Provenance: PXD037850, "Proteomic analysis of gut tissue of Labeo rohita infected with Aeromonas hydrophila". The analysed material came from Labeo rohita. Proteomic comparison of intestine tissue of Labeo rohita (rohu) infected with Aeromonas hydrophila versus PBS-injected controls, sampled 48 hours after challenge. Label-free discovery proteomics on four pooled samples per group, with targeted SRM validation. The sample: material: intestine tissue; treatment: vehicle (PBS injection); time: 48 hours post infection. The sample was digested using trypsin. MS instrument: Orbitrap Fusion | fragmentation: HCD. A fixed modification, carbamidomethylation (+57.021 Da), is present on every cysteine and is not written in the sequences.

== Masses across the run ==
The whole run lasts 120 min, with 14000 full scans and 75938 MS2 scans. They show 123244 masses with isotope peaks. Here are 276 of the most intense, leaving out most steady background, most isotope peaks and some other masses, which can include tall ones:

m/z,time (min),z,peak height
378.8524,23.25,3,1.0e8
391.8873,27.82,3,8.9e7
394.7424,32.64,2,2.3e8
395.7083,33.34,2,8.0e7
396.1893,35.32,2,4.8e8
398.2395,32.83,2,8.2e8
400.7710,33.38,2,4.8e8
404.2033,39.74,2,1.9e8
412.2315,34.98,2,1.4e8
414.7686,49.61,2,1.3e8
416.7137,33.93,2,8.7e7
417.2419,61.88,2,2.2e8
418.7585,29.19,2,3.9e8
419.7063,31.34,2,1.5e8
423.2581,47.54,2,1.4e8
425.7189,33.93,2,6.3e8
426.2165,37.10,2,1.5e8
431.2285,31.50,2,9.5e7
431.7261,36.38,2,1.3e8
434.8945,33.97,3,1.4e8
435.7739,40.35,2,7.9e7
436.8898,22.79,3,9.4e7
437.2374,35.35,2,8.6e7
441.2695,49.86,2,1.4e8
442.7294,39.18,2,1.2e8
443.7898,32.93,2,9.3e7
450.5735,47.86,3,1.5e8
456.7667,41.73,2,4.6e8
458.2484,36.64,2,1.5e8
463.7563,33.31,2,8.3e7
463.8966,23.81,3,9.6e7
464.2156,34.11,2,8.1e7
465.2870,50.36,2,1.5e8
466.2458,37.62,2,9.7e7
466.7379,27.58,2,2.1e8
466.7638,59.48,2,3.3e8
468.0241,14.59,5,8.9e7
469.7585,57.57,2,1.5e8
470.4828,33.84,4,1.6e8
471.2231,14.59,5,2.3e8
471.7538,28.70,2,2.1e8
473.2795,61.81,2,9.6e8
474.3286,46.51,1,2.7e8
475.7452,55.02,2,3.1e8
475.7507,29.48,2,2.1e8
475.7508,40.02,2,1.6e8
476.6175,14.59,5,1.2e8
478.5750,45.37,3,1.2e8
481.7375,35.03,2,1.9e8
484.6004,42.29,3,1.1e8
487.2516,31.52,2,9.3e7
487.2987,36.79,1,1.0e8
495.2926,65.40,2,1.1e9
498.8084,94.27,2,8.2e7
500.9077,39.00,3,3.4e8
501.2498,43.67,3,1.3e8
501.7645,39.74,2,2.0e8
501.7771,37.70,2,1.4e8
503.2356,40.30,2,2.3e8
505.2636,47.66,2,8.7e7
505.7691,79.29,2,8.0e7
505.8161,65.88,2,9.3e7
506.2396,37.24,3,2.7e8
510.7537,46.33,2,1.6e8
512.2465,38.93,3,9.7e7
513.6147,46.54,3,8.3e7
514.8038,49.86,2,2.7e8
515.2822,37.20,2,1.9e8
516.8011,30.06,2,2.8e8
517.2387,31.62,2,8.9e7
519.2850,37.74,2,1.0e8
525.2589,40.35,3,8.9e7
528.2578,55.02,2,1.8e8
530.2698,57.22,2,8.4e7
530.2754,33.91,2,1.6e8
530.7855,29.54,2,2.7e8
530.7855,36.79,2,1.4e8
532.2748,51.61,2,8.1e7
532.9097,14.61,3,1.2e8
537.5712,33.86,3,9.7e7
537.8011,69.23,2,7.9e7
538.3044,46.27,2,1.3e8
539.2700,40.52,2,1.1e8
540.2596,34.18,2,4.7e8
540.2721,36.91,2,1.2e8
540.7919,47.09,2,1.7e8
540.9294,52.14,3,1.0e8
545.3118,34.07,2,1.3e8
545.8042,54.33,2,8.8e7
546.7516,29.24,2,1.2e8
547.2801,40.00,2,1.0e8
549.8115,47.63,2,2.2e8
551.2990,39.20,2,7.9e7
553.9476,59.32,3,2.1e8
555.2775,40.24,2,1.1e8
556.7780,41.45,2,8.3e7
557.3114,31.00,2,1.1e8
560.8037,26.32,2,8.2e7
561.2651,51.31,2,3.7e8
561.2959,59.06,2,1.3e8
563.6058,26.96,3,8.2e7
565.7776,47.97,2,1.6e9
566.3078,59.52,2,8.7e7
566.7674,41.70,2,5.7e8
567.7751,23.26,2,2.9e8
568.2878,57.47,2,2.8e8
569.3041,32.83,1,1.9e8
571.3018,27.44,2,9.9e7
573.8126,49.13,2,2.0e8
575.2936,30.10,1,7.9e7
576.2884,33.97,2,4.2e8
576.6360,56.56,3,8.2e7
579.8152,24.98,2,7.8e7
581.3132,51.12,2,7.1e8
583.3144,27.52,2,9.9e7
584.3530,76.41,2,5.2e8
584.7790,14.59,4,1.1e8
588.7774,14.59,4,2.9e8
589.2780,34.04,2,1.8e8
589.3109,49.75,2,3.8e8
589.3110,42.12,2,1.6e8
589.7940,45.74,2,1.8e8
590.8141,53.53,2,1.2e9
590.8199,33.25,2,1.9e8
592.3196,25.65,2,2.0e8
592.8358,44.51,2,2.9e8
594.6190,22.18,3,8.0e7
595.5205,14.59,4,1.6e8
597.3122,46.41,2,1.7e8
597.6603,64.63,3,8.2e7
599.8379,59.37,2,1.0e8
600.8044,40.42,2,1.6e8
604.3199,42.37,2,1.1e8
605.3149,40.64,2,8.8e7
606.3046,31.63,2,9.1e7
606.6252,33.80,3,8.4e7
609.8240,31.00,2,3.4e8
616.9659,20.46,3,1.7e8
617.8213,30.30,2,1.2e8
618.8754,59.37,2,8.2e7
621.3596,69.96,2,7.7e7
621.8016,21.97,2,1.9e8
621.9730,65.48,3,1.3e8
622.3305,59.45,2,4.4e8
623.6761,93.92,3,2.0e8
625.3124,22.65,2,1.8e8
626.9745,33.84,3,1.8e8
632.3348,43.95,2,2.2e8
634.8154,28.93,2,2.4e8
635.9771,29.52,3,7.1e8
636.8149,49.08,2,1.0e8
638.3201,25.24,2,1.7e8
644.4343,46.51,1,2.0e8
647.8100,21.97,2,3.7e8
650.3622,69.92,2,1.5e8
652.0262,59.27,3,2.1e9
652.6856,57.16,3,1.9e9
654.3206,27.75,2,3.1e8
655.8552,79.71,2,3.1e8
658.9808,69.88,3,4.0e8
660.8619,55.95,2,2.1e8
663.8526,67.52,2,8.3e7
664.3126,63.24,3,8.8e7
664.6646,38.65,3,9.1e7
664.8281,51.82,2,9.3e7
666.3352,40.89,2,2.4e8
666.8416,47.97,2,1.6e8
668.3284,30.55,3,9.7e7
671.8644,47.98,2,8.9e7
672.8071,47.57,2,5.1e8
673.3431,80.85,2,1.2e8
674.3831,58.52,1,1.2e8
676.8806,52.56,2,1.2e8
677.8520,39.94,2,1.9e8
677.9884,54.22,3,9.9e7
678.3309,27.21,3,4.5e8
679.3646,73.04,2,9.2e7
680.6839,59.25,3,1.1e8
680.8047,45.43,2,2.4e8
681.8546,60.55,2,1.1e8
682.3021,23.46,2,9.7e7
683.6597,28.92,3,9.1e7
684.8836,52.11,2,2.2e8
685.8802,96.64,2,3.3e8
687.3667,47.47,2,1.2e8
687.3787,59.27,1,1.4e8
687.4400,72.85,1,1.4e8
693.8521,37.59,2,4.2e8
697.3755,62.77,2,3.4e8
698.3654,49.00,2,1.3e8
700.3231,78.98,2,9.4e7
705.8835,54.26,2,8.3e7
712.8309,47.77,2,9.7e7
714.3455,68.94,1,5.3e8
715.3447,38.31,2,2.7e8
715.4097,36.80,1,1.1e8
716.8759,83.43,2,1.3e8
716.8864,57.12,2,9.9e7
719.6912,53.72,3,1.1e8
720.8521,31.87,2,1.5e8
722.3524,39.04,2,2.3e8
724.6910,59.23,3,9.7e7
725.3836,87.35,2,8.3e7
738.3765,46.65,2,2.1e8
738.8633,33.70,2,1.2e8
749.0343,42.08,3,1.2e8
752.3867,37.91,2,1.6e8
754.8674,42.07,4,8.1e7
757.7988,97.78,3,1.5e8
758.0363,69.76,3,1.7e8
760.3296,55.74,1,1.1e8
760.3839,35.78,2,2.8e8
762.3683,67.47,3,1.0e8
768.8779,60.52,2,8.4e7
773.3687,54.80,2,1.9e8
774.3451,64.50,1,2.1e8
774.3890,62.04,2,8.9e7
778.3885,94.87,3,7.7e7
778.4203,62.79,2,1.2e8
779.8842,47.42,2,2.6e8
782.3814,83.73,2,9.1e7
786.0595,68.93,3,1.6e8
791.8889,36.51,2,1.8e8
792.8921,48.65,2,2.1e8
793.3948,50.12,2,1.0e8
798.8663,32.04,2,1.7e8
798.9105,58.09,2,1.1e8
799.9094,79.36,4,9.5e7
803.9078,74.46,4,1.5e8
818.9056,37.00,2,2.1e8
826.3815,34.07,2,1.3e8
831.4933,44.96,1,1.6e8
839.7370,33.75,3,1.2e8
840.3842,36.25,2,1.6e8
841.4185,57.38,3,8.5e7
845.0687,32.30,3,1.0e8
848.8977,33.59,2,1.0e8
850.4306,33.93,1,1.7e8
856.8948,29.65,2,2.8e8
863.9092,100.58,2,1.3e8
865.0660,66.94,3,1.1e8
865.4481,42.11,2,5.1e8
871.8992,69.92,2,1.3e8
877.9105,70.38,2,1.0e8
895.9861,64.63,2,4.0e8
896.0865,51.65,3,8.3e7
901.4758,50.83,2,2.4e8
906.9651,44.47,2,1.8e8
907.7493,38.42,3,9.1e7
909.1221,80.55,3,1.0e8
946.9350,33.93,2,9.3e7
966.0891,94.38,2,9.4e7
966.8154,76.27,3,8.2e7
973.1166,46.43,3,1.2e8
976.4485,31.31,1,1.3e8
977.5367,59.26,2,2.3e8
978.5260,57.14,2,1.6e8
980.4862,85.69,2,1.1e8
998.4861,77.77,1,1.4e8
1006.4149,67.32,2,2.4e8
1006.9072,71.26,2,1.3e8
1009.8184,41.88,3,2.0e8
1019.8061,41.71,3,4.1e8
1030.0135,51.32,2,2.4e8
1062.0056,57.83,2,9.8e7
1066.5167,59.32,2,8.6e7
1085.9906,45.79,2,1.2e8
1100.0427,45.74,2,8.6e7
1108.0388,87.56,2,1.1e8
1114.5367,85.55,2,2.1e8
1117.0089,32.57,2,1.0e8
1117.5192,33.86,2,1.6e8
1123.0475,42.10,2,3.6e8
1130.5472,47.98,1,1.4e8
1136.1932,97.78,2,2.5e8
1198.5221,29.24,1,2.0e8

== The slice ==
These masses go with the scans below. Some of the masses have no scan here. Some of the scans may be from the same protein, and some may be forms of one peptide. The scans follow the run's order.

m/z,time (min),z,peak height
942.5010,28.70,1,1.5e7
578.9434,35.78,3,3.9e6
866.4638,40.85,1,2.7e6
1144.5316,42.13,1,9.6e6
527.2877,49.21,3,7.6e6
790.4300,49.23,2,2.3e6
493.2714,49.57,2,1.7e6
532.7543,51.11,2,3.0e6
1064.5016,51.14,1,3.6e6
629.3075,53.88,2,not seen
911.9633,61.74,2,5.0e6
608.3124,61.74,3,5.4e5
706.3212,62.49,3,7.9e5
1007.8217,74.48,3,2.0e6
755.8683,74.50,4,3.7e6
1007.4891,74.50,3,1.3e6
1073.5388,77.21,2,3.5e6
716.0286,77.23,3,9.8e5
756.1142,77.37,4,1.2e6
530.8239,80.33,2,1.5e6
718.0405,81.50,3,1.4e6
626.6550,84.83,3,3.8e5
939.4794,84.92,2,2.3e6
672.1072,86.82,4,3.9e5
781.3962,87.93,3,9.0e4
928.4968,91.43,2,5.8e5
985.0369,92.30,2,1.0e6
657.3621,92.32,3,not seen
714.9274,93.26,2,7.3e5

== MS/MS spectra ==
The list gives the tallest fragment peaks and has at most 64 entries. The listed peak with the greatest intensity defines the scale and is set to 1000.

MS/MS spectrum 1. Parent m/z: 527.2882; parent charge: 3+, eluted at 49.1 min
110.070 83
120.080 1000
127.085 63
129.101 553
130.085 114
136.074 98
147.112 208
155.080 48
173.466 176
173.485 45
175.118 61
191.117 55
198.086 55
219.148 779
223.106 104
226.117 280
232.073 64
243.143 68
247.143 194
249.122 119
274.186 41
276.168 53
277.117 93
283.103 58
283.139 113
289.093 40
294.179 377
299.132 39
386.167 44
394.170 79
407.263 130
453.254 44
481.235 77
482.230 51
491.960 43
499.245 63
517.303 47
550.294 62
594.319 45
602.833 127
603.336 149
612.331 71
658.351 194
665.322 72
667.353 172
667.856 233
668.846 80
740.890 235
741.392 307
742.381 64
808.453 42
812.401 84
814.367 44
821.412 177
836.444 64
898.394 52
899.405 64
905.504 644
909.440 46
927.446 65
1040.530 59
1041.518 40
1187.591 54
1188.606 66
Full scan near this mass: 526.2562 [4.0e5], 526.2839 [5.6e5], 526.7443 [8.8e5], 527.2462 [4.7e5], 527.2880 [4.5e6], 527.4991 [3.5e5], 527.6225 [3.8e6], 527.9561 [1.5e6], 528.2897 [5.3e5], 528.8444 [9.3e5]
Labelled peaks: {"120.080": "imm(F)", "129.101": "y(1)-18", "130.085": "y(1)-17", "147.112": "y(1)", "219.148": "a(2)", "243.143": "int NK", "247.143": "b(2)", "249.122": "int FE-28", "276.168": "y(2)-18", "277.117": "int FE", "294.179": "y(2)", "299.132": "int PSN", "386.167": "int PSNS", "407.263": "y(3)", "453.254": "y(8)^2+", "499.245": "int PSNSI", "517.303": "y(9)^2+", "594.319": "y(11)-17^2+", "602.833": "y(11)^2+", "603.336": "y(11)^2+ M+1", "612.331": "int PSNSII", "658.351": "y(12)-18^2+", "667.353": "y(12)^2+", "667.856": "y(12)^2+ M+1", "740.890": "y(13)^2+", "741.392": "y(13)^2+ M+1", "808.453": "y(7)", "905.504": "y(8)"}
ID: VFEGNKPSNSIIFK [secure, 99%]
From: Glucose-6-phosphate isomerase (H4Q32_018101, A0ABQ8LBK7)

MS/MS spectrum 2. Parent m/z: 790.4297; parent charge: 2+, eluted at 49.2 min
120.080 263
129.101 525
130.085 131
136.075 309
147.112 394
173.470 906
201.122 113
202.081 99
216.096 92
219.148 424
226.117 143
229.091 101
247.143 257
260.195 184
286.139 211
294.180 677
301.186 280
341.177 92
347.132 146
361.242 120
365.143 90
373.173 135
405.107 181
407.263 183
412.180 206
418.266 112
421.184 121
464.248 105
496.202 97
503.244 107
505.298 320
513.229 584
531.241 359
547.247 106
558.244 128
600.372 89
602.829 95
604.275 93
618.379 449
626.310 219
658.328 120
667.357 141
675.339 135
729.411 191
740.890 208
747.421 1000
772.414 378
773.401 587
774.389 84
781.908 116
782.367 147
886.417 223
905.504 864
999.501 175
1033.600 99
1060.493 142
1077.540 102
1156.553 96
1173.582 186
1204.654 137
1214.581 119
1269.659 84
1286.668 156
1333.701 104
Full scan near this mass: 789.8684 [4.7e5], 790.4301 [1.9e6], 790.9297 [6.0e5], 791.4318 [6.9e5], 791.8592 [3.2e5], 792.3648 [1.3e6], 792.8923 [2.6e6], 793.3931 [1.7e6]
Same neutral mass as scan 1, in a different charge state and at about the same time. Shared peaks include that scan's b(2), y(1), y(2), y(3), y(8), y(11)^2+, y(12)^2+ and y(13)^2+.
Labelled peaks: {"120.080": "imm(F)", "129.101": "y(1)-18", "130.085": "y(1)-17", "147.112": "y(1)", "219.148": "a(2)", "247.143": "b(2)", "294.180": "y(2)", "407.263": "y(3)", "547.247": "b(5)", "602.829": "y(11)^2+", "667.357": "y(12)^2+", "675.339": "b(6)", "740.890": "y(13)^2+", "781.908": "prec-17^2+", "905.504": "y(8)", "1033.600": "y(9)", "1060.493": "b(10)", "1156.553": "b(11)-17", "1173.582": "b(11)", "1204.654": "y(11)", "1286.668": "b(12)", "1333.701": "y(12)"}
ID: VFEGNKPSNSIIFK [secure, 99%]
From: Glucose-6-phosphate isomerase (H4Q32_018101, A0ABQ8LBK7)

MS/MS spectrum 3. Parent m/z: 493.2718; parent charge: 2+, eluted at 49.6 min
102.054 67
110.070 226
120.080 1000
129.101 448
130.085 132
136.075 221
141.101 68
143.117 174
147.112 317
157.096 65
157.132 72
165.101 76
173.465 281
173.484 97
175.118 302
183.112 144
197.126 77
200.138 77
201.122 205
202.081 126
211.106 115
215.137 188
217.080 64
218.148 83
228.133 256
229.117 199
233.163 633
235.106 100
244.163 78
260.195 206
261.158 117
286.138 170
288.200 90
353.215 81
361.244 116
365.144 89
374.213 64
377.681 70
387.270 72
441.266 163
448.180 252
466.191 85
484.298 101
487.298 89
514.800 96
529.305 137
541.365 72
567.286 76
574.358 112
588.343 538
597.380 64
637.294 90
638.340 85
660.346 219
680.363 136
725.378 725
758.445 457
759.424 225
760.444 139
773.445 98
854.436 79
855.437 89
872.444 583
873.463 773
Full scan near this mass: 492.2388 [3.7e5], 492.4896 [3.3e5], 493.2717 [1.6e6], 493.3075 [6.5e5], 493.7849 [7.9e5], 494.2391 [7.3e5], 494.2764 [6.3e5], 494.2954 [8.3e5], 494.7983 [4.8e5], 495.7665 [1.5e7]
Labelled peaks: {"120.080": "imm(F)", "129.101": "y(1)-18", "130.085": "y(1)-17", "136.075": "imm(Y)", "147.112": "y(1)", "233.163": "a(2)", "260.195": "y(2)", "261.158": "b(2)", "361.244": "y(3)", "365.144": "int SNY", "466.191": "int SNYT", "638.340": "y(5)", "725.378": "y(6)", "854.436": "y(7)-18", "872.444": "y(7)"}
ID: IFSNYTIK [probable, 90%]
From: protein-tyrosine-phosphatase (H4Q32_000307, A0ABQ8LJF7)

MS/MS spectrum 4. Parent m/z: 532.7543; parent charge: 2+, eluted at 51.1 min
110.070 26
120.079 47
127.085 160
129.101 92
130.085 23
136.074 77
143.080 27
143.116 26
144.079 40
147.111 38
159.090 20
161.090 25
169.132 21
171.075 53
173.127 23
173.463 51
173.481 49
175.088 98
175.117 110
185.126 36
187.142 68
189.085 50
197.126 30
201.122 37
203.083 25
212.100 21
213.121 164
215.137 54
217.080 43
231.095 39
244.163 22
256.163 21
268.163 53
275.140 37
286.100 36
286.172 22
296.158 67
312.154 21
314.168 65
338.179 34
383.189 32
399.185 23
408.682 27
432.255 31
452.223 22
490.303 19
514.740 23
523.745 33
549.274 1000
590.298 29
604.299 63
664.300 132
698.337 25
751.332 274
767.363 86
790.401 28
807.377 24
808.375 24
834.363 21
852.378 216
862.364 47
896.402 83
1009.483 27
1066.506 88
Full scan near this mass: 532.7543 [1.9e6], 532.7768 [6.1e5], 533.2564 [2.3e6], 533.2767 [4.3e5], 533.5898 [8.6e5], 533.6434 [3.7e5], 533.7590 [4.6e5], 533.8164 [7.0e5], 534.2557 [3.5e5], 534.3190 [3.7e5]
Labelled peaks: {"136.074": "imm(Y)", "161.090": "int TS-28", "171.075": "int TS-18", "175.117": "y(1)", "185.126": "a(2)", "187.142": "int LT-28", "189.085": "int TS", "197.126": "int LT-18", "212.100": "int PN", "213.121": "b(2)", "215.137": "int LT", "275.140": "y(4)^2+", "286.172": "a(3)", "296.158": "b(3)-18", "314.168": "b(3)", "338.179": "y(2)", "383.189": "b(4)-18", "452.223": "y(3)", "523.745": "prec-18^2+", "549.274": "y(4)", "664.300": "y(5)", "751.332": "y(6)", "834.363": "y(7)-18", "852.378": "y(7)"}
ID: [Acetyl]-GLTSDPNYR [secure, 99%]
From: Glucose-6-phosphate isomerase (H4Q32_018101, A0ABQ8LBK7)
Further peaks fit a co-eluting peptide: AMDTLGLEYGDKER/3 at m/z 533.26, with b(2) 203.083, y(3) 432.255, y(5) 604.299, y(6) 767.363, y(7) 896.402, y(8) 1009.483, y(9) 1066.506

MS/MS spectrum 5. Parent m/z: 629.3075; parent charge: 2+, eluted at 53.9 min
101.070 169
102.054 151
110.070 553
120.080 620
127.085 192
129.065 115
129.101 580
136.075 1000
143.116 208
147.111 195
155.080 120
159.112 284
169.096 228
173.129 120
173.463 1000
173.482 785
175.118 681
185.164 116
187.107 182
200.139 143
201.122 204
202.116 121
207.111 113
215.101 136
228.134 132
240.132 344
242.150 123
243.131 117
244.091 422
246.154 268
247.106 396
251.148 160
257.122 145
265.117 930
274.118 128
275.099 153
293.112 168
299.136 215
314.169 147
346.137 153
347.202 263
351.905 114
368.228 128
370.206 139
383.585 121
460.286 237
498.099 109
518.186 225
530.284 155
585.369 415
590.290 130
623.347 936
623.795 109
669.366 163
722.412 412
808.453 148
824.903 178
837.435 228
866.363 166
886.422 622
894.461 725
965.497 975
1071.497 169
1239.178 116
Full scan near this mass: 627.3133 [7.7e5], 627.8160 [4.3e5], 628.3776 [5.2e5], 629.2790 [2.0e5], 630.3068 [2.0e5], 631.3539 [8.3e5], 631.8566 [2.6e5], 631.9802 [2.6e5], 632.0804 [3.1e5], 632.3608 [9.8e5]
Labelled peaks: {"102.054": "a(1)", "136.075": "imm(Y)", "175.118": "y(1)", "244.091": "int AGD", "246.154": "y(2)", "265.117": "a(2)", "275.099": "b(2)-18", "293.112": "b(2)", "346.137": "b(3)-18", "347.202": "y(3)", "460.286": "y(4)", "518.186": "b(5)-18", "623.347": "y(5)", "722.412": "y(6)", "837.435": "y(7)", "894.461": "y(8)", "965.497": "y(9)"}
ID: EYAGDVYLTAR [secure, 99%]
From: carbonyl reductase (NADPH) (H4Q32_004902, A0ABQ8MZF4)

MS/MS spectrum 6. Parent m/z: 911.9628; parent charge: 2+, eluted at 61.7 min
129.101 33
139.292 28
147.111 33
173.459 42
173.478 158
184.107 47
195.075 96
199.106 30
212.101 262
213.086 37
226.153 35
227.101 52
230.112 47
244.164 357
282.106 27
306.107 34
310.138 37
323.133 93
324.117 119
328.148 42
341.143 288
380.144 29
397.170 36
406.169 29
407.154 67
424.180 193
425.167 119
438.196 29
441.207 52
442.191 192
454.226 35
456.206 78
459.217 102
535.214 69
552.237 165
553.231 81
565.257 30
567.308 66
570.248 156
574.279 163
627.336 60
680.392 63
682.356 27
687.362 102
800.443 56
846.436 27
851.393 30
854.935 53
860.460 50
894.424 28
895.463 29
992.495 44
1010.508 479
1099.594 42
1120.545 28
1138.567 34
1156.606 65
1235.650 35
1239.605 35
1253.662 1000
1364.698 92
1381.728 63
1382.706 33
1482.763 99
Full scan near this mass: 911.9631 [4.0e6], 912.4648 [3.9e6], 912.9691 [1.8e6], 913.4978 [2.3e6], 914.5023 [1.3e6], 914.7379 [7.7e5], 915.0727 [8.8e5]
Labelled peaks: {"129.101": "y(1)-18", "147.111": "y(1)", "184.107": "a(2)", "195.075": "b(2)-17", "199.106": "int PE-28", "212.101": "b(2)", "213.086": "int DP", "226.153": "y(2)-18", "227.101": "int PE", "230.112": "int TQ", "244.164": "y(2)", "310.138": "int PET-18", "323.133": "b(3)-18", "324.117": "b(3)-17", "328.148": "int PET", "341.143": "b(3)", "424.180": "b(4)-18", "425.167": "b(4)-17", "442.191": "b(4)", "454.226": "int PGGEL", "456.206": "int PETQ", "552.237": "b(5)-18", "567.308": "int PGGELL", "570.248": "b(5)", "574.279": "y(6)", "627.336": "y(13)^2+", "682.356": "y(14)-18^2+", "687.362": "y(7)", "800.443": "y(8)", "854.935": "y(17)^2+", "1099.594": "y(11)", "1156.606": "y(12)", "1235.650": "y(13)-18", "1253.662": "y(13)", "1364.698": "y(14)-17", "1381.728": "y(14)", "1482.763": "y(15)"}
ID: NPETQPGGELLLGGTDPK [secure, 99%]
From: Cathepsin D (ROHU_026445, A0A498LV43)

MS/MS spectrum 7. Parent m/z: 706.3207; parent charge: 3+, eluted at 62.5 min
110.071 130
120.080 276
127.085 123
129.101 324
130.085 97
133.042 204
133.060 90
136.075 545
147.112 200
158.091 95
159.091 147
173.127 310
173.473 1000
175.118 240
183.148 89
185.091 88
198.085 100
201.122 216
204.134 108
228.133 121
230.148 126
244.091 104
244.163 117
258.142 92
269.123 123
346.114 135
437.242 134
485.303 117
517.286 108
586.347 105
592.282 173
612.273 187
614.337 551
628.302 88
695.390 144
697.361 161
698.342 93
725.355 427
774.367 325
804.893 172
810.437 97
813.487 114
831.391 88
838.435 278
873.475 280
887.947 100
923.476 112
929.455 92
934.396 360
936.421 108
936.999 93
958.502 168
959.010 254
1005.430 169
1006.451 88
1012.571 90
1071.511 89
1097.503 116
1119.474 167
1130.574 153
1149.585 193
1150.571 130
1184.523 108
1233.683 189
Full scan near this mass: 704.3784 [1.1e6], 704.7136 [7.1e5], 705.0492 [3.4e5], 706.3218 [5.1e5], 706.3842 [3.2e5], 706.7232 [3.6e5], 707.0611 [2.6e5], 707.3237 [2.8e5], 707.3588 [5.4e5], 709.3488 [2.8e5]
Labelled peaks: {"133.042": "imm(C(cam))", "158.091": "y(1)-17", "159.091": "imm(W)", "175.118": "y(1)", "269.123": "b(2)-17", "346.114": "int CNA", "517.286": "y(4)", "592.282": "b(11)^2+", "612.273": "b(6)", "614.337": "y(5)", "697.361": "a(7)", "725.355": "b(7)", "774.367": "y(6)", "810.437": "a(8)", "838.435": "b(8)", "934.396": "y(7)", "1005.430": "y(8)", "1119.474": "y(9)"}
ID: ERPGDGILCNACCPGWVR [secure, 99%]
From: carbonyl reductase (NADPH) (H4Q32_004902, A0ABQ8MZF4)

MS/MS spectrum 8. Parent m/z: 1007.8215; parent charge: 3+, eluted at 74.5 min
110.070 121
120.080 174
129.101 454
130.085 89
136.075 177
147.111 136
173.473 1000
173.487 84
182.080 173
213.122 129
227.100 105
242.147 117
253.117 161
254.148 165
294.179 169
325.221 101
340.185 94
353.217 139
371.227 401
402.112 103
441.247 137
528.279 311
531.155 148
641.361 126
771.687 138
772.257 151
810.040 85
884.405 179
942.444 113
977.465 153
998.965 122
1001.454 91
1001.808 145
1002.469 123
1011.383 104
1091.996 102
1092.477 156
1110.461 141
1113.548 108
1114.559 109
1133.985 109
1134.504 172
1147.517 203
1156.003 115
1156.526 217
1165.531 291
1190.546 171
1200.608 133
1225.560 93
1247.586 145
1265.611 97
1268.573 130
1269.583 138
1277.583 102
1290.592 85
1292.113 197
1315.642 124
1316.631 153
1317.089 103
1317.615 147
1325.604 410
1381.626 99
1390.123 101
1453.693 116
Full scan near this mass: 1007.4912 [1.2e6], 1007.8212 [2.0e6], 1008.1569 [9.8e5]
Labelled peaks: {"110.070": "imm(H)", "120.080": "imm(F)", "129.101": "y(1)-18", "130.085": "y(1)-17", "147.111": "y(1)", "294.179": "y(2)", "340.185": "int IEP", "353.217": "b(3)-18", "371.227": "b(3)", "441.247": "y(3)", "528.279": "y(4)", "641.361": "y(5)", "1001.808": "prec-17^3+", "1091.996": "y(20)^2+", "1133.985": "b(21)^2+", "1147.517": "y(21)-17^2+", "1156.003": "y(21)^2+", "1190.546": "b(22)^2+", "1200.608": "y(11)", "1268.573": "y(23)-17^2+", "1290.592": "b(24)^2+", "1315.642": "y(12)", "1317.089": "y(24)-17^2+", "1325.604": "y(24)^2+", "1381.626": "y(25)-17^2+", "1390.123": "y(25)^2+"}
ID: KIEPELQDDAEVNSHDSSTNGLISFFK selected as M+1 [probable, 90%]
From: Glucose-6-phosphate isomerase (H4Q32_018101, A0ABQ8LBK7)

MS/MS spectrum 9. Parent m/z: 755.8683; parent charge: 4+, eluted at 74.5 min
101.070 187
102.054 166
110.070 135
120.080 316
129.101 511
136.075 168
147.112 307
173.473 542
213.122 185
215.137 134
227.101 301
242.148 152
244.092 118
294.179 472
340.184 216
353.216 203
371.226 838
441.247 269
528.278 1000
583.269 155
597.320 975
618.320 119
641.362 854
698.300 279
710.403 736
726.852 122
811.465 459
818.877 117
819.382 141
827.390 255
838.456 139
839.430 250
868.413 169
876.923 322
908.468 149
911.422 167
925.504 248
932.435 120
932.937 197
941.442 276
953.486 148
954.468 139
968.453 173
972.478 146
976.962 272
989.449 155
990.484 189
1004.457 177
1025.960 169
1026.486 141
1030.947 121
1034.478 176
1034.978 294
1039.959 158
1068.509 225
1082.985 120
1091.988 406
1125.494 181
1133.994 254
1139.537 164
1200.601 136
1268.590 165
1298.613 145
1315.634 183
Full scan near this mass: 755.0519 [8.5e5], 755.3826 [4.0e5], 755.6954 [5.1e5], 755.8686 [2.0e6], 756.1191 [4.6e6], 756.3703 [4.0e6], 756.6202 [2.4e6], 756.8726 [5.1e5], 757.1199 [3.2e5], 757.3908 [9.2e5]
Labelled peaks: {"101.070": "imm(Q)", "102.054": "imm(E)", "110.070": "imm(H)", "120.080": "imm(F)", "129.101": "y(1)-18", "147.112": "y(1)", "227.101": "int EP", "242.148": "int LQ", "244.092": "int QD", "294.179": "y(2)", "340.184": "int IEP", "353.216": "b(3)-18", "371.226": "b(3)", "441.247": "y(3)", "528.278": "y(4)", "583.269": "int PELQD", "597.320": "b(5)", "641.362": "y(5)", "710.403": "b(6)", "726.852": "y(13)^2+", "811.465": "y(7)", "818.877": "y(15)-17^2+", "819.382": "y(15)-17^2+ M+1", "827.390": "y(15)^2+", "838.456": "b(7)", "868.413": "y(16)-17^2+", "876.923": "y(16)^2+", "925.504": "y(8)", "932.435": "y(17)-18^2+", "932.937": "y(17)-17^2+", "941.442": "y(17)^2+", "953.486": "b(8)", "968.453": "y(18)-17^2+", "976.962": "y(18)^2+", "1025.960": "y(19)-17^2+", "1034.478": "y(19)^2+", "1034.978": "y(19)^2+ M+1", "1039.959": "b(19)-17^2+", "1068.509": "b(9)", "1082.985": "y(20)-18^2+", "1091.988": "y(20)^2+", "1125.494": "b(21)-17^2+", "1133.994": "b(21)^2+", "1139.537": "b(10)", "1268.590": "b(11)", "1298.613": "y(12)-17", "1315.634": "y(12)"}
ID: KIEPELQDDAEVNSHDSSTNGLISFFK [secure, 99%]
From: Glucose-6-phosphate isomerase (H4Q32_018101, A0ABQ8LBK7)

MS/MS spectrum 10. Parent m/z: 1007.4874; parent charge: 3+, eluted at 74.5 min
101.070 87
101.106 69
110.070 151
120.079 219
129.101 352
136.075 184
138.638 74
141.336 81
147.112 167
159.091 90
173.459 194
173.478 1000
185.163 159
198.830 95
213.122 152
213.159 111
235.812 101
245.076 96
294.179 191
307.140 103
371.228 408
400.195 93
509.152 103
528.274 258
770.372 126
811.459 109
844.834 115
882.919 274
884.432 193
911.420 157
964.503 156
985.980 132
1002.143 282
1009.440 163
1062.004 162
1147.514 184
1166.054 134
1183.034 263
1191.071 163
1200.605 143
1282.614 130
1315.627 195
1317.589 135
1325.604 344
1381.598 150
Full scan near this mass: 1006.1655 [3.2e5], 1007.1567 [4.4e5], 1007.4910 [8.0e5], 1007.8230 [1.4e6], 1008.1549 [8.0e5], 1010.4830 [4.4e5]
Same neutral mass as scan 9, in a different charge state and at about the same time. The peaks in common include scan 9's b(3), y(1), y(2), y(4), y(7) and y(12).
Labelled peaks: {"101.070": "imm(Q)", "101.106": "a(1)", "110.070": "imm(H)", "120.079": "imm(F)", "129.101": "y(1)-18", "147.112": "y(1)", "294.179": "y(2)", "371.228": "b(3)", "528.274": "y(4)", "770.372": "y(14)^2+", "811.459": "y(7)", "1147.514": "y(21)-17^2+", "1200.605": "y(11)", "1315.627": "y(12)", "1325.604": "y(24)^2+", "1381.598": "y(25)-17^2+"}
ID: KIEPELQDDAEVNSHDSSTNGLISFFK [probable, 90%]
From: Glucose-6-phosphate isomerase (H4Q32_018101, A0ABQ8LBK7)

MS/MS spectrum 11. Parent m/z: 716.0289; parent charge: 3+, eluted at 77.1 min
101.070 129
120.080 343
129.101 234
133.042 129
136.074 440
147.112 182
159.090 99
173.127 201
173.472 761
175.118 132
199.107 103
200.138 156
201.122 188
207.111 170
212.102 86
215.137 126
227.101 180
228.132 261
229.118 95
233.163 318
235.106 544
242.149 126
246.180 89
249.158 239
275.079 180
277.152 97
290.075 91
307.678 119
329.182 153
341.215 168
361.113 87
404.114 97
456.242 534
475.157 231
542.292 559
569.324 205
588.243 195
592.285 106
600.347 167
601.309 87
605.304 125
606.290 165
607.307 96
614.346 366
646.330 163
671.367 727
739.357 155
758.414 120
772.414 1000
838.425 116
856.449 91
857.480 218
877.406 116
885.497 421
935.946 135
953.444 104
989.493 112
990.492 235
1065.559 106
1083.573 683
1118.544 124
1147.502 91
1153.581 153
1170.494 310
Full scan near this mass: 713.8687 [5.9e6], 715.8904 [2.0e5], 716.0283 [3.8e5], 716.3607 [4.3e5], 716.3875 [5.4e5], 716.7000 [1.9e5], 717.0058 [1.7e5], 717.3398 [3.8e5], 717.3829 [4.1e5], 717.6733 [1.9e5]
Labelled peaks: {"129.101": "y(1)-18", "133.042": "imm(C(cam))", "147.112": "y(1)", "246.180": "y(2)", "275.079": "b(3)", "307.678": "y(6)^2+", "361.113": "int CEA", "475.157": "b(5)", "588.243": "b(6)", "614.346": "y(6)", "671.367": "y(7)", "772.414": "y(8)", "885.497": "y(9)"}
ID: GGCEAIVDTGTSLITGPAAEVK [probable, 90%]
From: Cathepsin D (ROHU_026445, A0A498LV43)
Further peaks fit a co-eluting peptide: YAIPEVASPGIWK/2 at m/z 715.89, with b(2) 235.106, y(5) 600.347, y(7) 758.414, y(8) 857.480, y(10) 1083.573

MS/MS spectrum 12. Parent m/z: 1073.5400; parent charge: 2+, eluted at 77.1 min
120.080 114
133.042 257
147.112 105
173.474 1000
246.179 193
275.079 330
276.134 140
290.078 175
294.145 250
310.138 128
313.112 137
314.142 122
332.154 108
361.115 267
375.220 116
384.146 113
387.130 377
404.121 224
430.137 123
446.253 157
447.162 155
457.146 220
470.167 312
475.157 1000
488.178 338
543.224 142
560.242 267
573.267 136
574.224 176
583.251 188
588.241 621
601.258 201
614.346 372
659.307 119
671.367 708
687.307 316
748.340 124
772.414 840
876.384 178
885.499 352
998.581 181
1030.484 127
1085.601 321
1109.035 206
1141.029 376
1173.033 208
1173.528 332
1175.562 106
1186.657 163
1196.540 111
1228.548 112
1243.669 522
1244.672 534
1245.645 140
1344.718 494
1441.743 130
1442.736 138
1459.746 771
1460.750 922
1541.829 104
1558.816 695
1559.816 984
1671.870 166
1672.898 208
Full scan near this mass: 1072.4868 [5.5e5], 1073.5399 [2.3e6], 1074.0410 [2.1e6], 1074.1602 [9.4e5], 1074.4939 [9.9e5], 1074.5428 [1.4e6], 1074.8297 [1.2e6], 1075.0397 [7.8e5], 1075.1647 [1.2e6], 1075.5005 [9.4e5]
The same neutral mass as scan 11, in a different charge state and at about the same time. The peaks in common include scan 11's b(5), b(6), y(1), y(2), y(6), y(7), y(8) and y(9).
Labelled peaks: {"133.042": "imm(C(cam))", "147.112": "y(1)", "246.179": "y(2)", "275.079": "b(3)", "290.078": "int CE", "361.115": "int CEA", "375.220": "y(3)", "404.121": "b(4)", "446.253": "y(4)", "447.162": "a(5)", "457.146": "b(5)-18", "475.157": "b(5)", "560.242": "a(6)", "588.241": "b(6)", "614.346": "y(6)", "671.367": "y(7)", "687.307": "b(7)", "772.414": "y(8)", "885.499": "y(9)", "998.581": "y(10)", "1085.601": "y(11)", "1186.657": "y(12)", "1243.669": "y(13)", "1244.672": "y(13) M+1", "1344.718": "y(14)", "1441.743": "y(15)-18", "1442.736": "y(15)-17", "1459.746": "y(15)", "1460.750": "y(15) M+1", "1558.816": "y(16)", "1559.816": "y(16) M+1"}
ID: GGCEAIVDTGTSLITGPAAEVK [secure, 99%]
From: Cathepsin D (ROHU_026445, A0A498LV43)

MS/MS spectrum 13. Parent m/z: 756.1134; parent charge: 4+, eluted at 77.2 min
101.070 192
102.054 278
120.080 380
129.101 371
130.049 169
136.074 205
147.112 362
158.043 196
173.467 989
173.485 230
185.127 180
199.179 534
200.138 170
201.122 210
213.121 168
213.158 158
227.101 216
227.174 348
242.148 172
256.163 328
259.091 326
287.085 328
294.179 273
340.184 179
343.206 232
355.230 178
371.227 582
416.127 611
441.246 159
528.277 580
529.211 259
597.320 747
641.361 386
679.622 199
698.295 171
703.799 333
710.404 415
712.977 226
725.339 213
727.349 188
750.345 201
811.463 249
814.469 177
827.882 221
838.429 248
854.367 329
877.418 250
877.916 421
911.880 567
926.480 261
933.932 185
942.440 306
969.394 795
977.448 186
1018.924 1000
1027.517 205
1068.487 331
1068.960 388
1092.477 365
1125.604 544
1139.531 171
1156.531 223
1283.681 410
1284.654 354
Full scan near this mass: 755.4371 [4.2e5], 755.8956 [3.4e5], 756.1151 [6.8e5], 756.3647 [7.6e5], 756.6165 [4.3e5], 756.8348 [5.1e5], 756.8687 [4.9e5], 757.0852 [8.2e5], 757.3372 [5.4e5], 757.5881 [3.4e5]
Compared with scan 9, the neutral mass is about 0.98 Da heavier. Shared peaks include scan 9's b(5), b(6), y(1), y(2), y(3), y(4), y(5) and y(7). Shifted by that mass, divided by the ion's charge: scan 9's y(8) to 926.480, y(13)^2+ to 727.349, y(15)^2+ to 827.882, y(16)^2+ to 877.418, y(18)^2+ to 977.448.
Labelled peaks: {"101.070": "imm(Q)", "102.054": "imm(E)", "120.080": "imm(F)", "129.101": "y(1)-18", "147.112": "y(1)", "294.179": "y(2)", "340.184": "int IEP", "371.227": "b(3)", "441.246": "y(3)", "528.277": "y(4)", "597.320": "b(5)", "641.361": "y(5)", "698.295": "int PELQDD", "710.404": "b(6)", "727.349": "y(13)^2+", "811.463": "y(7)", "827.882": "y(15)^2+", "877.418": "y(16)^2+", "877.916": "y(16)^2+ M+1", "926.480": "y(8)", "977.448": "y(18)^2+", "1092.477": "y(20)^2+"}
ID: KIEPELQDDAEVNSHDSSTN[Deamidated]GLISFFK [probable, 95%]
From: Glucose-6-phosphate isomerase (H4Q32_018101, A0ABQ8LBK7)

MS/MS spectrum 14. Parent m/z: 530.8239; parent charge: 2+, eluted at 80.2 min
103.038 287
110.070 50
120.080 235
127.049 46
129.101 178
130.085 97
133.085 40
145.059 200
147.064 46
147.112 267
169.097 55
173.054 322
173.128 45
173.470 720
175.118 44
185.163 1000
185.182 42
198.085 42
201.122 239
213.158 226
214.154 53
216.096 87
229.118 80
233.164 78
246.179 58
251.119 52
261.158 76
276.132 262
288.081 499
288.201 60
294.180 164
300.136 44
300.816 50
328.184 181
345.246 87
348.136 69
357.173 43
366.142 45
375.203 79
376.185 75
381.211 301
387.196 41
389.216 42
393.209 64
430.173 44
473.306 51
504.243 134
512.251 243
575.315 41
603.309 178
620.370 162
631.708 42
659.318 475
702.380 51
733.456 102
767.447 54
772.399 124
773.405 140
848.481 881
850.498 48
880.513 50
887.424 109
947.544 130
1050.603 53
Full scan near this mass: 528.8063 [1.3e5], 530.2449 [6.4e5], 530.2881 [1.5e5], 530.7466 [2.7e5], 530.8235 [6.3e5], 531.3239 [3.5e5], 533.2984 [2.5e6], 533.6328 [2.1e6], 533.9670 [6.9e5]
Labelled peaks: {"120.080": "imm(F)", "129.101": "y(1)-18", "130.085": "y(1)-17", "147.112": "y(1)", "185.163": "a(2)", "213.158": "b(2)", "246.179": "y(2)", "328.184": "b(3)", "345.246": "y(3)", "376.185": "int DIF", "389.216": "int IFQ", "473.306": "y(4)", "504.243": "int DIFQ", "620.370": "y(5)", "733.456": "y(6)", "848.481": "y(7)", "947.544": "y(8)"}
ID: LVDIFQVVK [secure, 99%]
From: protein-tyrosine-phosphatase (H4Q32_000307, A0ABQ8LJF7)
Further peaks fit a co-eluting peptide: DGDLFMSFK/2 at m/z 530.24, with b(2) 173.054, b(3) 288.081, y(2) 294.180, y(3) 381.211, y(4) 512.251, y(5) 659.318, y(6) 772.399, y(7) 887.424

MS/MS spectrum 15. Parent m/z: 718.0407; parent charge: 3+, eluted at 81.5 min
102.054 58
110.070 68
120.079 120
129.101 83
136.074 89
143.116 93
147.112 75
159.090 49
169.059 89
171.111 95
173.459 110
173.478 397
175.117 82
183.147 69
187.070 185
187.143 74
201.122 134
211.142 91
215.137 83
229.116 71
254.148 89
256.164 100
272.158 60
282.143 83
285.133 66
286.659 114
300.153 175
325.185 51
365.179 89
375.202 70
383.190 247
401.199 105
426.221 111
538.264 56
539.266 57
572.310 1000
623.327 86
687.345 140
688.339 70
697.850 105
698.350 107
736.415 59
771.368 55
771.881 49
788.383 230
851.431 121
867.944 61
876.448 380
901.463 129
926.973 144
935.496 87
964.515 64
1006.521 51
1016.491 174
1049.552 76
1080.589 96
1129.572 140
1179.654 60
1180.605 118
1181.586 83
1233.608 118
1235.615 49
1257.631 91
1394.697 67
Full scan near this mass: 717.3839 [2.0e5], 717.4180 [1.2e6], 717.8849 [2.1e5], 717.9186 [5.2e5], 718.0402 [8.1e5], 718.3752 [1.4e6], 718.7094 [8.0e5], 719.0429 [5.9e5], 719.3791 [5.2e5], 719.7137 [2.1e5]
Labelled peaks: {"102.054": "a(1)", "110.070": "imm(H)", "120.079": "imm(F)", "143.116": "int GL-28", "169.059": "b(2)-18", "171.111": "int GL", "175.117": "y(1)", "183.147": "int PL-28", "187.070": "b(2)", "187.143": "int LT-28", "201.122": "int LD-28", "211.142": "int PL", "215.137": "int LT", "229.116": "int LD", "272.158": "a(3)", "282.143": "b(3)-18", "285.133": "int FH", "286.659": "y(5)^2+", "300.153": "b(3)", "383.190": "b(4)-18", "401.199": "b(4)", "572.310": "y(5)", "623.327": "int PLFHQ", "697.850": "y(12)^2+", "698.350": "y(12)^2+ M+1", "788.383": "y(7)", "867.944": "y(15)-17^2+", "876.448": "y(15)^2+", "901.463": "y(8)", "926.973": "y(16)^2+", "1016.491": "y(9)", "1129.572": "y(10)", "1233.608": "b(11)-18", "1257.631": "y(11)", "1394.697": "y(12)"}
ID: EGLTPLFHQLDITDPNSVR [secure, 99%]
From: carbonyl reductase (NADPH) (H4Q32_004902, A0ABQ8MZF4)

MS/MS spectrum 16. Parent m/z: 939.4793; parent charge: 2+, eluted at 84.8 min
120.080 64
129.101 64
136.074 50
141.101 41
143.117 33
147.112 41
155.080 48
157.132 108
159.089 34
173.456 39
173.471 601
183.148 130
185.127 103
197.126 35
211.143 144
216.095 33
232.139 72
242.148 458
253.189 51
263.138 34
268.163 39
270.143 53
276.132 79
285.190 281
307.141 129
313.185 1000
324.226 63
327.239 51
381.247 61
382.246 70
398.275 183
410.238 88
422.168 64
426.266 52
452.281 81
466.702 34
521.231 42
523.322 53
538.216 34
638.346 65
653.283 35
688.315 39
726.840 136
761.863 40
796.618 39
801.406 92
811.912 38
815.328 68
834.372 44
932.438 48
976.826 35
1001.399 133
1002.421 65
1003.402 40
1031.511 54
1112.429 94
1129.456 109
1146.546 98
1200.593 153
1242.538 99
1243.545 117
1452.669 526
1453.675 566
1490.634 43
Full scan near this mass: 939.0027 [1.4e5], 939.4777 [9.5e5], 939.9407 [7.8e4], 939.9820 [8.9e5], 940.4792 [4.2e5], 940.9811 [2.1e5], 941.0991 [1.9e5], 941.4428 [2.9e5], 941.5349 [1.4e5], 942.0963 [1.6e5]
Labelled peaks: {"129.101": "y(1)-18", "136.074": "imm(Y)", "147.112": "y(1)", "157.132": "a(2)", "183.148": "int IP-28", "185.127": "b(2)", "211.143": "int IP", "242.148": "b(3)", "285.190": "a(4)", "307.141": "y(2)", "313.185": "b(4)", "324.226": "int IPL", "398.275": "a(5)", "422.168": "y(3)", "426.266": "b(5)", "452.281": "int PLIQ", "521.231": "y(4)", "523.322": "b(6)", "638.346": "int PLIQGE", "726.840": "y(12)^2+", "1001.399": "y(8)", "1112.429": "y(9)-17", "1129.456": "y(9)", "1242.538": "y(10)", "1243.545": "y(10) M+1", "1452.669": "y(12)", "1453.675": "y(12) M+1"}
ID: AIGAIPLIQGEYMVDCK [secure, 99%]
From: Cathepsin D (ROHU_026445, A0A498LV43)

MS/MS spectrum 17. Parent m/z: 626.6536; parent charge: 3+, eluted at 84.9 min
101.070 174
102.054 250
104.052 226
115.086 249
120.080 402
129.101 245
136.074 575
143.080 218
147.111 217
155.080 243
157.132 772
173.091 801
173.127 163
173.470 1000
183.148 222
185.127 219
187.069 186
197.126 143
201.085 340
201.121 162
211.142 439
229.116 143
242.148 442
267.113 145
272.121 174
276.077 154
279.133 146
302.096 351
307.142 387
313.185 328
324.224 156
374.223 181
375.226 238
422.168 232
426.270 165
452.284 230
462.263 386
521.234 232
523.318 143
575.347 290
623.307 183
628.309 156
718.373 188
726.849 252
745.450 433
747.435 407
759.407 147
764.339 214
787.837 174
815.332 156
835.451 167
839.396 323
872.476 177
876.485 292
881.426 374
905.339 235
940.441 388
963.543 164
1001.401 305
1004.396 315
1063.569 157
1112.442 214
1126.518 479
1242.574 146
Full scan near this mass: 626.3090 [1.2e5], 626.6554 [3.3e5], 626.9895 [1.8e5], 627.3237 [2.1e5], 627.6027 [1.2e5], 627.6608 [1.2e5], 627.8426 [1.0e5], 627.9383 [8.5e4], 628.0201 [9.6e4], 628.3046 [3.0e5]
Same neutral mass as scan 16, at another charge and at about the same time. The peaks in common include scan 16's b(5), b(6), y(1), y(2), y(3), y(4), y(8) and y(12)^2+.
Labelled peaks: {"101.070": "imm(Q)", "102.054": "imm(E)", "104.052": "imm(M)", "129.101": "y(1)-18", "136.074": "imm(Y)", "147.111": "y(1)", "157.132": "a(2)", "185.127": "b(2)", "242.148": "b(3)", "307.142": "y(2)", "313.185": "b(4)", "324.224": "int IPL", "422.168": "y(3)", "426.270": "b(5)", "452.284": "int PLIQ", "521.234": "y(4)", "523.318": "b(6)", "726.849": "y(12)^2+", "815.332": "y(6)", "1001.401": "y(8)", "1112.442": "y(9)-17"}
ID: AIGAIPLIQGEYMVDCK [secure, 99%]
From: Cathepsin D (ROHU_026445, A0A498LV43)

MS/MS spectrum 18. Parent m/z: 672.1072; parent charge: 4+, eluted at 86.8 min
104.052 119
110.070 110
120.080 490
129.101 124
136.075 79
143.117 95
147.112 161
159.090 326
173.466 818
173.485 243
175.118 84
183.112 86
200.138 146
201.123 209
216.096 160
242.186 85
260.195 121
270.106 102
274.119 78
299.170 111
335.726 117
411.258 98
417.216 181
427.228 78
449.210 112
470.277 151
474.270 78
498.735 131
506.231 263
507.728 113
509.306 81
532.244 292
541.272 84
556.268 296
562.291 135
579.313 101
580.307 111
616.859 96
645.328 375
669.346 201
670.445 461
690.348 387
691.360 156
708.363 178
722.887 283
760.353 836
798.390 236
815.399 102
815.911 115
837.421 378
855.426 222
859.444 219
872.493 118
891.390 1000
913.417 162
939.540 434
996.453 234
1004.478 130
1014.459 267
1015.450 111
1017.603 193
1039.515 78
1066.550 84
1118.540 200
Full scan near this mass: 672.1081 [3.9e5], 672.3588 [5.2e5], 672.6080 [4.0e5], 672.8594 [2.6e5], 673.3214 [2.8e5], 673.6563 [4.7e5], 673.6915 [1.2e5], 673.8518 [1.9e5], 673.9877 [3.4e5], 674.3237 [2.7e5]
Labelled peaks: {"110.070": "imm(H)", "120.080": "imm(F)", "129.101": "y(1)-18", "147.112": "y(1)", "159.090": "imm(W)", "201.123": "a(2)", "242.186": "y(2)-18", "260.195": "y(2)", "270.106": "int PGD", "335.726": "y(6)^2+", "411.258": "int PSLL", "449.210": "b(4)-18", "470.277": "y(9)^2+", "506.231": "int PDHGV", "562.291": "b(5)-18", "580.307": "b(5)", "670.445": "y(6)", "690.348": "b(6)-18", "708.363": "b(6)", "722.887": "y(14)^2+", "837.421": "b(7)-18", "855.426": "b(7)", "859.444": "y(16)^2+", "939.540": "y(9)"}
ID: EVTHIQFISWPDHGVPGDPSLLLK [probable, 90%]
From: protein-tyrosine-phosphatase (H4Q32_000307, A0ABQ8LJF7)

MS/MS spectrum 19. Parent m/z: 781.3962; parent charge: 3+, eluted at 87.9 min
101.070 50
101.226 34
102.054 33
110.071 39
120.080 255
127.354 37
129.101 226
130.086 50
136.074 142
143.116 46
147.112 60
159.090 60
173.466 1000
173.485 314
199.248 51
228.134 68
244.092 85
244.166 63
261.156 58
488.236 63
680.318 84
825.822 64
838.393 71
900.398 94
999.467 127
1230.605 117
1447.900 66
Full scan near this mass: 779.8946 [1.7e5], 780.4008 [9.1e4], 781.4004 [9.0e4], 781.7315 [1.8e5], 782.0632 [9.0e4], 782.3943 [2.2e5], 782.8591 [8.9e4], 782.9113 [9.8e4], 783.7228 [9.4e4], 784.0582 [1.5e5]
Labelled peaks: {"101.070": "imm(Q)", "102.054": "imm(E)", "129.101": "y(1)-18", "130.086": "y(1)-17", "147.112": "y(1)", "244.166": "y(2)", "488.236": "y(4)", "900.398": "b(9)", "999.467": "b(10)", "1230.605": "y(11)"}
ID: TPTANDTAQVINETTALLDEPK [probable, 90%]
From: protein-tyrosine-phosphatase (H4Q32_000307, A0ABQ8LJF7)

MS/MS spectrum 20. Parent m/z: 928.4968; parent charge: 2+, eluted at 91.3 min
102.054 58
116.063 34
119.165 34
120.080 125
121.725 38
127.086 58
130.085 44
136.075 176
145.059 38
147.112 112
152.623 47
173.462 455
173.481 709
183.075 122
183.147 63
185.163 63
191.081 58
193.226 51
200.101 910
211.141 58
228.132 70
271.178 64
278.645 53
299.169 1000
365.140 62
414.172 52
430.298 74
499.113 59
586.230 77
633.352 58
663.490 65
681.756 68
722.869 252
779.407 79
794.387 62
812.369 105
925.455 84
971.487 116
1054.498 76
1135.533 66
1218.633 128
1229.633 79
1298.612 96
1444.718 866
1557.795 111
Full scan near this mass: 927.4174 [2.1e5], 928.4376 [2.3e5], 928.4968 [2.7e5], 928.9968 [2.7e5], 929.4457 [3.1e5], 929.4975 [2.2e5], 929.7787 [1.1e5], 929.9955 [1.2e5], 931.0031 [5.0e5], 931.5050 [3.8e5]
Labelled peaks: {"102.054": "imm(E)", "130.085": "y(1)-17", "147.112": "y(1)", "183.075": "b(2)-17", "183.147": "int LP-28", "200.101": "b(2)", "211.141": "int LP", "228.132": "int QV", "271.178": "a(3)", "299.169": "b(3)", "633.352": "y(5)", "722.869": "y(12)^2+", "779.407": "y(13)^2+", "1218.633": "y(10)", "1444.718": "y(12)", "1557.795": "y(13)"}
ID: AQVLPENTQELIEMIK [probable, 90%]
From: protein-tyrosine-phosphatase (H4Q32_000307, A0ABQ8LJF7)

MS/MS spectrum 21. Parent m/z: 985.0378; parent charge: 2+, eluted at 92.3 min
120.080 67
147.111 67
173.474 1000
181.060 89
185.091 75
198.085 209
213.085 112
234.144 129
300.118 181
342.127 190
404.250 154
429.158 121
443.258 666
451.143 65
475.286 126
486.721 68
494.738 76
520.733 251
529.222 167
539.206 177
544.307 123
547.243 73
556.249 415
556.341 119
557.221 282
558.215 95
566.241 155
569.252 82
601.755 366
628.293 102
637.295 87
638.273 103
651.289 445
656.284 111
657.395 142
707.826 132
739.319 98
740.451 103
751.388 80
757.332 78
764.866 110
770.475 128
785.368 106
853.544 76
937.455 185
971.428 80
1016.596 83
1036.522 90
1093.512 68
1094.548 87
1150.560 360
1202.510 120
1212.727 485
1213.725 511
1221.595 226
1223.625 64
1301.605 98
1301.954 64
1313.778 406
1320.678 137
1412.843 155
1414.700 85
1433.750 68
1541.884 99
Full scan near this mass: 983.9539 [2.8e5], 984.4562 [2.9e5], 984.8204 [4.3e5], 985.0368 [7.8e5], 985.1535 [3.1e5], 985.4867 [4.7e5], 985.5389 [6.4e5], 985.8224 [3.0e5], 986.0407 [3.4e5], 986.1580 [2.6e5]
Labelled peaks: {"147.111": "y(1)", "185.091": "b(2)", "300.118": "b(3)", "342.127": "int PDE", "429.158": "b(4)", "443.258": "y(5)", "529.222": "a(6)", "539.206": "b(6)-18", "544.307": "int PVYLA", "556.341": "y(6)", "557.221": "b(6)", "569.252": "int PDEGAV", "628.293": "a(7)", "638.273": "b(7)-18", "656.284": "b(7)", "657.395": "y(13)^2+", "739.319": "b(8)-18", "757.332": "b(8)", "853.544": "y(9)", "1212.727": "y(12)", "1213.725": "y(12) M+1", "1313.778": "y(13)", "1412.843": "y(14)"}
ID: SPDEGAVTPVYLALLPAGAK [secure, 99%]
From: carbonyl reductase (NADPH) (H4Q32_004902, A0ABQ8MZF4)

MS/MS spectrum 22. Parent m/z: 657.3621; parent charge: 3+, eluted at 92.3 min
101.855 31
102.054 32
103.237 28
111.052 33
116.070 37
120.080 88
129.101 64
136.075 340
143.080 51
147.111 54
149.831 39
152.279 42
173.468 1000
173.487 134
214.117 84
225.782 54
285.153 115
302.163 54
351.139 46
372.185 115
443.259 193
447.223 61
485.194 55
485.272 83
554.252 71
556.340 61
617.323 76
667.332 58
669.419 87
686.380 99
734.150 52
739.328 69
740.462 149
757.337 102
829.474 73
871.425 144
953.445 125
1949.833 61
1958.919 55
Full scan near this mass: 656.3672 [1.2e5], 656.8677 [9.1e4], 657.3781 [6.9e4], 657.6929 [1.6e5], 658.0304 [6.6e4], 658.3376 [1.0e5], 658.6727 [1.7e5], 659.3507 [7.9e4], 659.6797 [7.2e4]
Labelled peaks: {"102.054": "imm(E)", "129.101": "y(1)-18", "136.075": "imm(Y)", "147.111": "y(1)", "443.259": "y(5)", "556.340": "y(6)", "669.419": "y(7)", "739.328": "b(8)-18", "740.462": "y(8)", "757.337": "b(8)", "953.445": "b(10)"}
ID: SPDEGAVTPVYLALLPAGAK selected as M+1 [probable, 90%]
From: carbonyl reductase (NADPH) (H4Q32_004902, A0ABQ8MZF4)

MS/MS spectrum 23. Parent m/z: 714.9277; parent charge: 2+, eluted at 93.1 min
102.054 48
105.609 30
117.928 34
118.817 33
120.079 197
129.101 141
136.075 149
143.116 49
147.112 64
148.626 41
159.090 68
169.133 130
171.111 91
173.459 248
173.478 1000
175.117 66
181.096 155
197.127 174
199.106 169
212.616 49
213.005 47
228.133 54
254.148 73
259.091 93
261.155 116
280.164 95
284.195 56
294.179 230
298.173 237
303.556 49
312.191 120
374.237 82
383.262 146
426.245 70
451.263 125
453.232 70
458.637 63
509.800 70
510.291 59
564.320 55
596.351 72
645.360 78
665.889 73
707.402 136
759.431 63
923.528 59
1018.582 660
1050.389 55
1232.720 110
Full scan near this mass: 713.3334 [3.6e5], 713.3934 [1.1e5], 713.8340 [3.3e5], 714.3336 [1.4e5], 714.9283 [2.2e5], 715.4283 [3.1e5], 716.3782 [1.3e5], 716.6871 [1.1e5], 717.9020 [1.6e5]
Labelled peaks: {"120.079": "imm(F)", "129.101": "y(1)-18", "147.112": "y(1)", "169.133": "a(2)", "197.127": "b(2)", "228.133": "int LGG", "261.155": "y(3)", "280.164": "b(3)-18", "294.179": "int PTL-18", "298.173": "b(3)", "312.191": "int PTL", "374.237": "y(4)", "509.800": "y(10)^2+", "510.291": "int PTLPT", "707.402": "y(7)", "1018.582": "y(10)", "1232.720": "y(12)"}
ID: VPTLPTISFVLGGK [secure, 99%]
From: Cathepsin D (ROHU_026445, A0A498LV43)

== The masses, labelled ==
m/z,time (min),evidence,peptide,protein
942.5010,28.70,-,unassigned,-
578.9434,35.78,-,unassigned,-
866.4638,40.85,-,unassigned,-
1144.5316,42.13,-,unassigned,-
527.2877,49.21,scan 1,VFEGNKPSNSIIFK,Glucose-6-phosphate isomerase (A0ABQ8LBK7)
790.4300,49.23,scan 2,VFEGNKPSNSIIFK,Glucose-6-phosphate isomerase (A0ABQ8LBK7)
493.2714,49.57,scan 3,IFSNYTIK,protein-tyrosine-phosphatase (A0ABQ8LJF7)
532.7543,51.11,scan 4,[Acetyl]-GLTSDPNYR,Glucose-6-phosphate isomerase (A0ABQ8LBK7)
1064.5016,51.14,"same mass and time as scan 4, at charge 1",[Acetyl]-GLTSDPNYR,Glucose-6-phosphate isomerase (A0ABQ8LBK7)
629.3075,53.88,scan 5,EYAGDVYLTAR,carbonyl reductase (NADPH) (A0ABQ8MZF4)
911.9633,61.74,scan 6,NPETQPGGELLLGGTDPK,Cathepsin D (A0A498LV43)
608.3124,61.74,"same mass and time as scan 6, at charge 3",NPETQPGGELLLGGTDPK,Cathepsin D (A0A498LV43)
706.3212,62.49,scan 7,ERPGDGILCNACCPGWVR,carbonyl reductase (NADPH) (A0ABQ8MZF4)
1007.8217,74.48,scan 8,KIEPELQDDAEVNSHDSSTNGLISFFK selected as M+1,Glucose-6-phosphate isomerase (A0ABQ8LBK7)
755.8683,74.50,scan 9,KIEPELQDDAEVNSHDSSTNGLISFFK,Glucose-6-phosphate isomerase (A0ABQ8LBK7)
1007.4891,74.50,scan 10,KIEPELQDDAEVNSHDSSTNGLISFFK,Glucose-6-phosphate isomerase (A0ABQ8LBK7)
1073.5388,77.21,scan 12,GGCEAIVDTGTSLITGPAAEVK,Cathepsin D (A0A498LV43)
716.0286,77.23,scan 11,GGCEAIVDTGTSLITGPAAEVK,Cathepsin D (A0A498LV43)
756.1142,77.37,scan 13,KIEPELQDDAEVNSHDSSTN[Deamidated]GLISFFK,Glucose-6-phosphate isomerase (A0ABQ8LBK7)
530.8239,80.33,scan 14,LVDIFQVVK,protein-tyrosine-phosphatase (A0ABQ8LJF7)
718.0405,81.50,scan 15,EGLTPLFHQLDITDPNSVR,carbonyl reductase (NADPH) (A0ABQ8MZF4)
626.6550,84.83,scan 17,AIGAIPLIQGEYMVDCK,Cathepsin D (A0A498LV43)
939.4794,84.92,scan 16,AIGAIPLIQGEYMVDCK,Cathepsin D (A0A498LV43)
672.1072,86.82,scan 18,EVTHIQFISWPDHGVPGDPSLLLK,protein-tyrosine-phosphatase (A0ABQ8LJF7)
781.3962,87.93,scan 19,TPTANDTAQVINETTALLDEPK,protein-tyrosine-phosphatase (A0ABQ8LJF7)
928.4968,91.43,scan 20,AQVLPENTQELIEMIK,protein-tyrosine-phosphatase (A0ABQ8LJF7)
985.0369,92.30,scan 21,SPDEGAVTPVYLALLPAGAK,carbonyl reductase (NADPH) (A0ABQ8MZF4)
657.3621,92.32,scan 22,SPDEGAVTPVYLALLPAGAK selected as M+1,carbonyl reductase (NADPH) (A0ABQ8MZF4)
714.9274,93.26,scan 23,VPTLPTISFVLGGK,Cathepsin D (A0A498LV43)

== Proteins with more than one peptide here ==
- Scans 1, 2, 4, 8, 9, 10 and 13: 3 peptides of Glucose-6-phosphate isomerase (H4Q32_018101, A0ABQ8LBK7). These scans cover residues 2-10, 472-485 and 529-555 of its 559 residues.
- Scans 3, 14, 18, 19 and 20: 5 peptides of protein-tyrosine-phosphatase (H4Q32_000307, A0ABQ8LJF7). These scans cover residues 730-737, 829-852, 1034-1049, 1097-1105 and 1141-1162 of its 1219 residues.
- Scans 5, 7, 15, 21 and 22: 4 peptides of carbonyl reductase (NADPH) (H4Q32_004902, A0ABQ8MZF4). These scans cover residues 27-37, 52-70, 178-195 and 206-225 of its 865 residues.
- Scans 6, 11, 12, 16, 17 and 23: 4 peptides of Cathepsin D (ROHU_026445, A0A498LV43). These scans cover residues 222-239, 274-295, 300-316 and 318-331 of its 396 residues.